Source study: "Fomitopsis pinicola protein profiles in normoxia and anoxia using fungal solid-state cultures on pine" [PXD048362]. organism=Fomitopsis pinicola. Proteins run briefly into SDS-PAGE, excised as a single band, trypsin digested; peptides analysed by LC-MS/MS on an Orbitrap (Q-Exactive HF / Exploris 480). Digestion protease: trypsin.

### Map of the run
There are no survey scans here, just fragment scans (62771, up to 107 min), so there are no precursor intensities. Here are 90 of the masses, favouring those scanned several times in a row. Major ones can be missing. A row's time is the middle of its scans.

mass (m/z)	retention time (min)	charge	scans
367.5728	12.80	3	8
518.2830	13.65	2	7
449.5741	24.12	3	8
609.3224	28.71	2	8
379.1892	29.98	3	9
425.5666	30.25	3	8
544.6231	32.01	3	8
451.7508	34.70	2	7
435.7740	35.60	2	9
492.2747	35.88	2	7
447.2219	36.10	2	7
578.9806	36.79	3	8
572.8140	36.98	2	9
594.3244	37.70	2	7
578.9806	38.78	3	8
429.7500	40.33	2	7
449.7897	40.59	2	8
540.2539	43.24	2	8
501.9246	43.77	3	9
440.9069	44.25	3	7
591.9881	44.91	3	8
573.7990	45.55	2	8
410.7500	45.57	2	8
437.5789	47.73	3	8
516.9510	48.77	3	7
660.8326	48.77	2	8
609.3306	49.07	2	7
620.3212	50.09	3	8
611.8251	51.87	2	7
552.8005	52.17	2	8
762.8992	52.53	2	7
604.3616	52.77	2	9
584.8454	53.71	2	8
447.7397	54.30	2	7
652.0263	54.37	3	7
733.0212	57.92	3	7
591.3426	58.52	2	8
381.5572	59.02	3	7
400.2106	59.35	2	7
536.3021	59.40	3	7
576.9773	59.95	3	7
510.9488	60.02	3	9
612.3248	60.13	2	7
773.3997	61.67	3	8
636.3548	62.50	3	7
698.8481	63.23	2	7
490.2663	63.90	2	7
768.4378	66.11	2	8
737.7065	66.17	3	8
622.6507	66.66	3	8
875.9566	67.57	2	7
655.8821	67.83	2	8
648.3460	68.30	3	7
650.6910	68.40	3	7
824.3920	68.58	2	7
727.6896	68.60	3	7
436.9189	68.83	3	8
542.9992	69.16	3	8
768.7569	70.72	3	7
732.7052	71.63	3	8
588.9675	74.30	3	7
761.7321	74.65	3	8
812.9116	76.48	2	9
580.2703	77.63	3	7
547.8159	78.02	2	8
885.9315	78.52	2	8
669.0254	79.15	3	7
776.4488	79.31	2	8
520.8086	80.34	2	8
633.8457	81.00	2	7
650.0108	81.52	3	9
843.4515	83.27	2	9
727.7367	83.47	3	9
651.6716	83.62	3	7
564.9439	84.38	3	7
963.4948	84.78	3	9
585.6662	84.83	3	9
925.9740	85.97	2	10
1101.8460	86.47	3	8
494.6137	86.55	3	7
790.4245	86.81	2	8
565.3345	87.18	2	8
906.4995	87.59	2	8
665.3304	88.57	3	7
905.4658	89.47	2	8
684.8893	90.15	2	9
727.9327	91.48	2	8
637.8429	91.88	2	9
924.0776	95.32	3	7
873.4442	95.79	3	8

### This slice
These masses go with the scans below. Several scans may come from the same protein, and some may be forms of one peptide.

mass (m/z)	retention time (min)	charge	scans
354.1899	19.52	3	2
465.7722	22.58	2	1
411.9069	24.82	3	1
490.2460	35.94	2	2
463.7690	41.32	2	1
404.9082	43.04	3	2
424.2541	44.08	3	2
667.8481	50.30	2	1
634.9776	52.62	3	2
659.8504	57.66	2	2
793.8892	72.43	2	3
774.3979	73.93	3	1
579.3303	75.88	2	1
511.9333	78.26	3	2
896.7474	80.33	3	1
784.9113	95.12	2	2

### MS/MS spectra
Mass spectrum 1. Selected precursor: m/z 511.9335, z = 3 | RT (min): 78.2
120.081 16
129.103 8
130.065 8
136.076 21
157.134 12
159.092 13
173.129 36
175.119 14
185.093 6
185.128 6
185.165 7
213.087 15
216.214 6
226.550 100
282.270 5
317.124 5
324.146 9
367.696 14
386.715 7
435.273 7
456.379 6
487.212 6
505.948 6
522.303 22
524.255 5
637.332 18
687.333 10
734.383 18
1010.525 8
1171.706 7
Peak annotations: 120.081 = Imm-F; 136.076 = Imm-Y; 159.092 = Imm-W; 173.129 = a2; 175.119 = y1; 185.093 = PD-CO internal; 213.087 = PD internal; 324.146 = WH internal; 367.696 = y6²⁺; 435.273 = y3; 487.212 = WHY internal; 522.303 = y4; 637.332 = y5; 734.383 = y6; 1010.525 = y8
Possible peptides: {"SLWHYLPDSFIR": "99%"}
Protein: Cytochrome P450 (FOMPIDRAFT_1033094, S8DQQ5, Fomitopsis schrenkii)

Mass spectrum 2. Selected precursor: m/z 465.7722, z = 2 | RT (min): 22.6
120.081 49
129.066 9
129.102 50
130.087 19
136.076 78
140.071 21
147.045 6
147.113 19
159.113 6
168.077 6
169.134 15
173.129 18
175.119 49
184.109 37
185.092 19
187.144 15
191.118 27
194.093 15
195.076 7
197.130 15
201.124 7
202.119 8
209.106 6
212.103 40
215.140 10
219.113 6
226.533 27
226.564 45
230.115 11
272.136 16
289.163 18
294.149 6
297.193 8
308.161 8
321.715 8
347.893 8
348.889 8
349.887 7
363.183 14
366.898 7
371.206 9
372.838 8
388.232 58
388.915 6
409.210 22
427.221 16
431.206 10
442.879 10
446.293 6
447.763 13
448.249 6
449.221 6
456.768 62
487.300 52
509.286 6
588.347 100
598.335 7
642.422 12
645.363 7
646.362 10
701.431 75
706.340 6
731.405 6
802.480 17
Peak annotations: 173.129 = TV-CO internal; 175.119 = y1; 187.144 = TL-CO internal; 197.130 = TL-H2O internal; 201.124 = TV internal; 202.119 = a2; 212.103 = b2-H2O; 215.140 = TL internal; 230.115 = b2; 272.136 = y2-NH3; 289.163 = y2; 371.206 = y3-NH3; 388.232 = y3; 427.221 = b4-NH3; 456.768 = precursor-H2O²⁺; 487.300 = y4; 588.347 = y5; 701.431 = y6; 802.480 = y7
Possible peptides: {"QTLTVVNR": "99%"}
Protein: Cytochrome P450 (FOMPIDRAFT_1033094, S8DQQ5, Fomitopsis schrenkii)

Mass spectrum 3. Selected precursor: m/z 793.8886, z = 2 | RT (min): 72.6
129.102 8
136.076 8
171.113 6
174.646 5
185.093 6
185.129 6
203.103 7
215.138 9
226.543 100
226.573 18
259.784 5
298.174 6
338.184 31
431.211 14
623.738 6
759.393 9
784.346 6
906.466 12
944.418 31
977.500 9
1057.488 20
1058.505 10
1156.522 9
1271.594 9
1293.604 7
Peak annotations: 136.076 = Imm-Y; 185.093 = b2-H2O; 203.103 = b2; 298.174 = b3-H2O; 338.184 = y2; 431.211 = b4; 944.418 = y8; 1057.488 = y9; 1271.594 = y11
Possible peptides: {"TTLDVIGEAAYDYR": "90%"}
Protein: Cytochrome P450 (FOMPIDRAFT_1033094, S8DQQ5, Fomitopsis schrenkii)

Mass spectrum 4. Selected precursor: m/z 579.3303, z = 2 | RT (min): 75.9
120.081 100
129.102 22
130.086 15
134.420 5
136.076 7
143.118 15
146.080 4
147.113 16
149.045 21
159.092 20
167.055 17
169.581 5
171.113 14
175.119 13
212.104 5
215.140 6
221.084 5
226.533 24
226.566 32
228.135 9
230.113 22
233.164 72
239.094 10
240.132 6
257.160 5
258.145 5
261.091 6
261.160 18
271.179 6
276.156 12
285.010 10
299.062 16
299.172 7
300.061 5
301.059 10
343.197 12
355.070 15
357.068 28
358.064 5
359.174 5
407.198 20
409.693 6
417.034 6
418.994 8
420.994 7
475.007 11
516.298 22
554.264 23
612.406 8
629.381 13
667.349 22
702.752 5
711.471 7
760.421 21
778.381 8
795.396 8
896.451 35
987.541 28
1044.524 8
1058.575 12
Peak annotations: 143.118 = a2; 171.113 = b2; 175.119 = y1; 228.135 = b3; 271.179 = y2-NH3; 516.298 = y4; 629.381 = y5; 760.421 = y6; 987.541 = y9; 1058.575 = y10
Possible peptides: {"VAGGLMIPMIR": "99%"}
Protein: Cytochrome P450 (FOMPIDRAFT_1033094, S8DQQ5, Fomitopsis schrenkii)
Another precursor seems to contribute: LFTQLFMEK (2+), giving 147.113 = y1; 261.160 = b2; 276.156 = y2; 407.198 = y3; 554.264 = y4; 667.349 = y5; 896.451 = y7

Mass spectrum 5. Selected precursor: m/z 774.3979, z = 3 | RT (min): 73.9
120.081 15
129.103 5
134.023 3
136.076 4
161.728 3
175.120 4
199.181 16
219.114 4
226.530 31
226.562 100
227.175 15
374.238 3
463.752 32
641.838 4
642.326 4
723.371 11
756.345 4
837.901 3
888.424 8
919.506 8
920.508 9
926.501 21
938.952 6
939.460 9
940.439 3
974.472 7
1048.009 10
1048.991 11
Peak annotations: 120.081 = Imm-F; 136.076 = Imm-Y; 175.120 = y1; 199.181 = a2; 219.114 = FA internal; 227.175 = b2; 374.238 = b3; 463.752 = y8²⁺; 641.838 = y12²⁺; 723.371 = y13²⁺; 837.901 = y15²⁺; 888.424 = y16²⁺; 926.501 = y8; 938.952 = y17²⁺; 939.460 = y17²⁺ 13C; 974.472 = y18²⁺; 1048.009 = y19²⁺
Possible peptides: {"ILFATTNDYGALDPALC(+57.02)RPGR": "75%", "LLFATTNDYGALDPALC(+57.02)RPGR": "15%"}
Leucine and isoleucine cannot be told apart here.
Protein: AAA+ ATPase domain-containing protein (FOMPIDRAFT_1118749, S8EBE9, Fomitopsis schrenkii)

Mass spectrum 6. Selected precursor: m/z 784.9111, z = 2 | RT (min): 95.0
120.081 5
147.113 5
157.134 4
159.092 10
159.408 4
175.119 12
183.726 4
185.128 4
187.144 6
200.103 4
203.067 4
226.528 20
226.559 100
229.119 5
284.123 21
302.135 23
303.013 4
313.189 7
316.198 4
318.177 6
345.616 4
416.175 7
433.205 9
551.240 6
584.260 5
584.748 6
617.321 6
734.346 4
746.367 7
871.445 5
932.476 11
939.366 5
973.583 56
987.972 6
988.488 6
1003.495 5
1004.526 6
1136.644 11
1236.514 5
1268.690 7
Peak annotations: 120.081 = Imm-F; 175.119 = y1; 203.067 = b2; 284.123 = b3-H2O; 302.135 = b3; 973.583 = y9; 1136.644 = y10
Possible peptides: {"DSVMYPSGAILIFR": "90%"}
Protein: Cytochrome P450 (FOMPIDRAFT_1033094, S8DQQ5, Fomitopsis schrenkii)

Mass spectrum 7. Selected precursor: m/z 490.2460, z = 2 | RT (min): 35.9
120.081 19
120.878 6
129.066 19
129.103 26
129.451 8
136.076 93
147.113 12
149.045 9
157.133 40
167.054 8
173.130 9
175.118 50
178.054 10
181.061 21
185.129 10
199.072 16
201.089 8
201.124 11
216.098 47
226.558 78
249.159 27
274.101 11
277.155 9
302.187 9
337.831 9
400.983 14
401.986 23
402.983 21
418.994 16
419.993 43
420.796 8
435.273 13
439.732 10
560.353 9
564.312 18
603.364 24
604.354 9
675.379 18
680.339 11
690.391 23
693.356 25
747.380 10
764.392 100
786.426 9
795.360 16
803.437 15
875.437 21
Peak annotations: 120.081 = Imm-F; 175.118 = y1; 199.072 = b2-NH3; 216.098 = b2; 435.273 = y3; 564.312 = y4; 693.356 = y5; 764.392 = y6
Possible peptides: {"SQAEELFR": "99%"}
Protein: AAA+ ATPase domain-containing protein (FOMPIDRAFT_1118749, S8EBE9, Fomitopsis schrenkii)

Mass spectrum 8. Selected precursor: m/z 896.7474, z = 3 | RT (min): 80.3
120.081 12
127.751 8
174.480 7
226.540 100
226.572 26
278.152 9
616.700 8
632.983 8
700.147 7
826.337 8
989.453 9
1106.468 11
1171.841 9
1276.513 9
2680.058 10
Peak annotations: 120.081 = Imm-F; 278.152 = y2; 1106.468 = b10
Possible peptides: {"VAERGDDDFTVADLDGM(+15.99)QFGIAAMK": "50%", "VAERGDDDFTVADLDGMQFGIAAM(+15.99)K": "10%", "anything else": "40%"}
Same sequence; the site is what is uncertain.
Protein: Cytochrome P450 (FOMPIDRAFT_1033094, S8DQQ5, Fomitopsis schrenkii), if the peptide is right

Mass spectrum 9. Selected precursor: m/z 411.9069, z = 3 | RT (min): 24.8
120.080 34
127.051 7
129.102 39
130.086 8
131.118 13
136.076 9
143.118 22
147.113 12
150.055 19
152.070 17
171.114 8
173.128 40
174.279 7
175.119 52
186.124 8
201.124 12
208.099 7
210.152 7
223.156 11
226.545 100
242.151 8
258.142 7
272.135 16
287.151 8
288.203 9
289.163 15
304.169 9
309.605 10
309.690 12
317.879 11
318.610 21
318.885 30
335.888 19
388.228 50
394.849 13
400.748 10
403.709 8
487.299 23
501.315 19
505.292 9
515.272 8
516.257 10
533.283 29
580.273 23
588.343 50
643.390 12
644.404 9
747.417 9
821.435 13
Relative to scan 2, this peptide measures about 303.17 Da heavier. The peaks in common include scan 2's y1, y2, y3, y4 and y5. Shifted by that mass: that scan's b2 to 533.283 (b4 here).
Peak annotations: 120.080 = Imm-F; 175.119 = y1; 258.142 = b4-H2O²⁺; 272.135 = y2-NH3; 287.151 = b2-NH3; 289.163 = y2; 388.228 = y3; 487.299 = y4; 505.292 = a4; 515.272 = b4-H2O; 516.257 = b4-NH3; 533.283 = b4; 588.343 = y5; 747.417 = b6
Possible peptides: {"FRQTLTVVNR": "99%"}
Protein: Cytochrome P450 (FOMPIDRAFT_1033094, S8DQQ5, Fomitopsis schrenkii)

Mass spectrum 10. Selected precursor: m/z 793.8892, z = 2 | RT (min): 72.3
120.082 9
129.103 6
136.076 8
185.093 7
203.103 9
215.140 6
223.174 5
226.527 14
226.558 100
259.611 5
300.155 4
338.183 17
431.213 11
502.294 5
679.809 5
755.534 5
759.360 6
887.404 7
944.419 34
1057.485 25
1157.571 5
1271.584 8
The same precursor as scan 3 and at about the same time. Recurring here: scan 3's b2, b4, y2, y8, y9 and y11.
Peak annotations: 136.076 = Imm-Y; 185.093 = b2-H2O; 203.103 = b2; 215.140 = TL internal; 300.155 = IGE internal; 338.183 = y2; 431.213 = b4; 887.404 = y7; 944.419 = y8; 1057.485 = y9; 1271.584 = y11
Possible peptides: {"TTLDVIGEAAYDYR": "99%"}
Protein: Cytochrome P450 (FOMPIDRAFT_1033094, S8DQQ5, Fomitopsis schrenkii)

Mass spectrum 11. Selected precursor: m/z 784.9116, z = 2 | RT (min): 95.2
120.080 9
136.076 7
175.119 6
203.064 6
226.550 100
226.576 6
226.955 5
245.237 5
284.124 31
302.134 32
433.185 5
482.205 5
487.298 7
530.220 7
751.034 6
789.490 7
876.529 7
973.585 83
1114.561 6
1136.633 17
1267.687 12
Same precursor as scan 6 and at about the same time. The peaks in common include scan 6's b2, b3, y1, y9 and y10.
Peak annotations: 120.080 = Imm-F; 136.076 = Imm-Y; 175.119 = y1; 203.064 = b2; 284.124 = b3-H2O; 302.134 = b3; 487.298 = y9²⁺; 789.490 = y7; 876.529 = y8; 973.585 = y9; 1136.633 = y10; 1267.687 = y11
Possible peptides: {"DSVMYPSGAILIFR": "99%"}
Protein: Cytochrome P450 (FOMPIDRAFT_1033094, S8DQQ5, Fomitopsis schrenkii)

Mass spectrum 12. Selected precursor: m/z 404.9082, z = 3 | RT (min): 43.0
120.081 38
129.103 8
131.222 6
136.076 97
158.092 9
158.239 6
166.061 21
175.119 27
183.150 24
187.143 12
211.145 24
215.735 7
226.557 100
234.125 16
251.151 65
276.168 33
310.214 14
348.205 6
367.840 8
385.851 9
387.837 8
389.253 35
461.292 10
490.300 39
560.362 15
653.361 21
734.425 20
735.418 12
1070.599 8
Peak annotations: 136.076 = Imm-Y; 158.092 = y1-NH3; 175.119 = y1; 183.150 = PI-CO internal; 211.145 = PI internal; 251.151 = b2; 276.168 = y2; 310.214 = PIV internal; 348.205 = b3; 389.253 = y3; 461.292 = b4; 490.300 = y4; 560.362 = b5; 653.361 = y5; 734.425 = y6-H2O
Possible peptides: {"LHPIVYTLTR": "99%"}
Protein: Cytochrome P450 (FOMPIDRAFT_1033094, S8DQQ5, Fomitopsis schrenkii)

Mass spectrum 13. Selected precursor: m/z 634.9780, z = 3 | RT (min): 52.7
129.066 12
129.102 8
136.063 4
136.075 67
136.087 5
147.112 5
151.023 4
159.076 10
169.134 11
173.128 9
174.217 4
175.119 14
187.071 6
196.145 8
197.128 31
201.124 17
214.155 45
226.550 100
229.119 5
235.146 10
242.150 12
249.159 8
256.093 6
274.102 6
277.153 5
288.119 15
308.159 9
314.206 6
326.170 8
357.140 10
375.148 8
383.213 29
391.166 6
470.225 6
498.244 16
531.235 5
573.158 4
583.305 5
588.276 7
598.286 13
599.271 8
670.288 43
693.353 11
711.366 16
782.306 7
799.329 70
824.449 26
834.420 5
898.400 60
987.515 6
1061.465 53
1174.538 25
Peak annotations: 136.075 = Imm-Y; 159.076 = TG internal; 173.128 = SI-CO internal; 175.119 = y1; 187.071 = GE internal; 201.124 = SI internal; 214.155 = a2; 229.119 = VE internal; 242.150 = b2; 249.159 = LY-CO internal; 256.093 = GES-H2O internal; 274.102 = GES internal; 277.153 = LY internal; 288.119 = TGE internal; 314.206 = SIL internal; 326.170 = b3-NH3; 375.148 = TGES internal; 383.213 = y3; 391.166 = y7-H2O²⁺; 498.244 = y4; 531.235 = y9²⁺; 598.286 = b6-H2O; 599.271 = b6-NH3; 670.288 = y6; 711.366 = b7-H2O; 782.306 = y7-NH3; 799.329 = y7; 824.449 = b8-H2O; 898.400 = y8; 987.515 = b9-H2O; 1061.465 = y9; 1174.538 = y10
Possible peptides: {"QITGESILYVEGDDHAR": "99%"}
Protein: Cytochrome P450 (FOMPIDRAFT_1033094, S8DQQ5, Fomitopsis schrenkii)

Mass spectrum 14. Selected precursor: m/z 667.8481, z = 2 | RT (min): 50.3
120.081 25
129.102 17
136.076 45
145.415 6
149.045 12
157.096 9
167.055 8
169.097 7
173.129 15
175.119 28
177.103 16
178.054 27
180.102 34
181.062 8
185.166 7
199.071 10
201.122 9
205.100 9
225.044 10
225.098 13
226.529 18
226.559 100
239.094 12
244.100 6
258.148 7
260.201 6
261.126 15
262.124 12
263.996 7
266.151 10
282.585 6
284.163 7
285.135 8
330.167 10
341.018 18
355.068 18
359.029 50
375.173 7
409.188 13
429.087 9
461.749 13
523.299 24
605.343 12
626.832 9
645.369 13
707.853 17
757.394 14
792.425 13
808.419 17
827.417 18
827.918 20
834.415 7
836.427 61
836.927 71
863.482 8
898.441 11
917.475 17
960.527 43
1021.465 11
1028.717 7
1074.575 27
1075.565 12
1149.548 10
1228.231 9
Peak annotations: 120.081 = Imm-F; 175.119 = y1; 261.126 = b2; 375.173 = b3; 645.369 = y6; 792.425 = y7; 863.482 = y8; 960.527 = y9; 1074.575 = y10
Possible peptides: {"IM(+15.99)NPAFSAAQLR": "99%"}
Protein: Cytochrome P450 (FOMPIDRAFT_1033094, S8DQQ5, Fomitopsis schrenkii)

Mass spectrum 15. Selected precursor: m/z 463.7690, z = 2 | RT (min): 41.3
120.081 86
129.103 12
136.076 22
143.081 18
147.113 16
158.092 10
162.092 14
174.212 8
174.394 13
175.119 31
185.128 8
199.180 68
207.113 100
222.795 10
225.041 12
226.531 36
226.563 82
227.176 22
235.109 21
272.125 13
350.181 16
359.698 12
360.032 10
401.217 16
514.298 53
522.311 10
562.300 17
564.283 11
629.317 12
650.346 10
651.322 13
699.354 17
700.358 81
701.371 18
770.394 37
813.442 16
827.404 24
Peak annotations: 158.092 = y1-NH3; 175.119 = y1; 199.180 = a2; 227.176 = b2; 401.217 = y3; 514.298 = y4; 629.317 = y5; 700.358 = y6; 813.442 = y7
Possible peptides: {"LIADLPER": "99%"}
Protein: AAA+ ATPase domain-containing protein (FOMPIDRAFT_1118749, S8EBE9, Fomitopsis schrenkii)

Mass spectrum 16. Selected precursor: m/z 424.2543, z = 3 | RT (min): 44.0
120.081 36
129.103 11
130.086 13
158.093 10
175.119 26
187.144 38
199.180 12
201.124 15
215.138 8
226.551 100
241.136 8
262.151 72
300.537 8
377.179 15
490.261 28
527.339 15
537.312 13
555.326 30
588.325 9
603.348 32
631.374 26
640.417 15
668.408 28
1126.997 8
Peak annotations: 158.093 = y1-NH3; 175.119 = y1; 187.144 = TI-CO internal; 201.124 = LS internal; 215.138 = TI internal; 262.151 = y2; 377.179 = y3; 490.261 = y4; 537.312 = b5-H2O; 555.326 = b5; 603.348 = y5; 640.417 = a6; 668.408 = b6
Possible peptides: {"RPLSTIILDSR": "99%"}
Protein: AAA+ ATPase domain-containing protein (FOMPIDRAFT_1118749, S8EBE9, Fomitopsis schrenkii)

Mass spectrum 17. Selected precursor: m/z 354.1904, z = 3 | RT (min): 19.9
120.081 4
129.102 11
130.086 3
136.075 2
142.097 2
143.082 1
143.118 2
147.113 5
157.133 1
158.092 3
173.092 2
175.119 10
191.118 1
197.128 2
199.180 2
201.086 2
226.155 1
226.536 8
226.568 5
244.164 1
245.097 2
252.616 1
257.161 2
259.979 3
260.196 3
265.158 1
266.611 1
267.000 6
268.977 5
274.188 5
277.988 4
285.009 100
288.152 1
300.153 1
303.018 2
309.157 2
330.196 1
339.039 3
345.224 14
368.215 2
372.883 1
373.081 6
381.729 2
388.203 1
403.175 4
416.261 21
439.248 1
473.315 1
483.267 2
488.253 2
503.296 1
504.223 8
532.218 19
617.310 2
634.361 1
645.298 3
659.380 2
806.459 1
Peak annotations: 158.092 = y1-NH3; 175.119 = y1; 257.161 = y2-NH3; 266.611 = b4²⁺; 274.188 = y2; 288.152 = b2; 345.224 = y3; 403.175 = b3; 416.261 = y4; 504.223 = a4; 532.218 = b4; 617.310 = a5; 645.298 = b5
Possible peptides: {"MRDEIAAVR": "99%"}
Protein: Cytochrome P450 (FOMPIDRAFT_1033094, S8DQQ5, Fomitopsis schrenkii)

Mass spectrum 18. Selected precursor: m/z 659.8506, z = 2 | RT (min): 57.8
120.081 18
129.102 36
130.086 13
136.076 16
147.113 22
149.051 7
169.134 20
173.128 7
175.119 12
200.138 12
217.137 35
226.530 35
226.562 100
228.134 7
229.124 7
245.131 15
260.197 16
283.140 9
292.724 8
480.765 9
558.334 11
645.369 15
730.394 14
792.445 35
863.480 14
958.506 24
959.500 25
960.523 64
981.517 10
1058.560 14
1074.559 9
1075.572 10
Relative to scan 14, the neutral mass is about 16.00 Da lighter. Shared peaks include that scan's y1, y6, y8, y9 and y10. Moved by the same mass: scan 14's b2 to 245.131.
Peak annotations: 120.081 = Imm-F; 175.119 = y1; 217.137 = a2; 245.131 = b2; 283.140 = NPA internal; 480.765 = y9²⁺; 558.334 = y5; 645.369 = y6; 792.445 = y7; 863.480 = y8; 960.523 = y9; 1074.559 = y10
Possible peptides: {"IMNPAFSAAQLR": "99%"}
Protein: Cytochrome P450 (FOMPIDRAFT_1033094, S8DQQ5, Fomitopsis schrenkii)

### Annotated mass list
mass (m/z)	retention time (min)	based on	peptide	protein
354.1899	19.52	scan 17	MRDEIAAVR	Cytochrome P450 (S8DQQ5)
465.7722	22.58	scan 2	QTLTVVNR	Cytochrome P450 (S8DQQ5)
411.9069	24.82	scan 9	FRQTLTVVNR	Cytochrome P450 (S8DQQ5)
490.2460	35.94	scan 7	SQAEELFR	AAA+ ATPase domain-containing protein (S8EBE9)
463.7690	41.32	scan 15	LIADLPER	AAA+ ATPase domain-containing protein (S8EBE9)
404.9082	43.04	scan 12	LHPIVYTLTR	Cytochrome P450 (S8DQQ5)
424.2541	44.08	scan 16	RPLSTIILDSR	AAA+ ATPase domain-containing protein (S8EBE9)
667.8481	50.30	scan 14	IM(+15.99)NPAFSAAQLR	Cytochrome P450 (S8DQQ5)
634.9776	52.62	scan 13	QITGESILYVEGDDHAR	Cytochrome P450 (S8DQQ5)
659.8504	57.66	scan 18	IMNPAFSAAQLR	Cytochrome P450 (S8DQQ5)
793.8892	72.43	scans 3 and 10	TTLDVIGEAAYDYR	Cytochrome P450 (S8DQQ5)
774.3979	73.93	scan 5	ILFATTNDYGALDPALC(+57.02)RPGR (I or L uncertain)	AAA+ ATPase domain-containing protein (S8EBE9)
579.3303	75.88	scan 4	VAGGLMIPMIR	Cytochrome P450 (S8DQQ5)
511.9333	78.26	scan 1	SLWHYLPDSFIR	Cytochrome P450 (S8DQQ5)
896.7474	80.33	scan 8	VAERGDDDFTVADLDGM(+15.99)QFGIAAMK (uncertain)	Cytochrome P450 (S8DQQ5), if the peptide is right
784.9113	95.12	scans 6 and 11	DSVMYPSGAILIFR	Cytochrome P450 (S8DQQ5)

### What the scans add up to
- Scans 1, 2, 3, 4, 6, 9, 10, 11, 12, 13, 14, 17 and 18: 10 peptides of Cytochrome P450 (FOMPIDRAFT_1033094, S8DQQ5, Fomitopsis schrenkii). These scans cover residues 110-126, 130-141, 182-195, 216-241, 254-263, 345-353, 385-394 and 515-525 of its 544 residues. Scan 8 may belong here too.
- Scans 5, 7, 15 and 16: 4 peptides of AAA+ ATPase domain-containing protein (FOMPIDRAFT_1118749, S8EBE9, Fomitopsis schrenkii). These scans cover residues 217-227, 300-307, 377-397 and 410-417 of its 533 residues.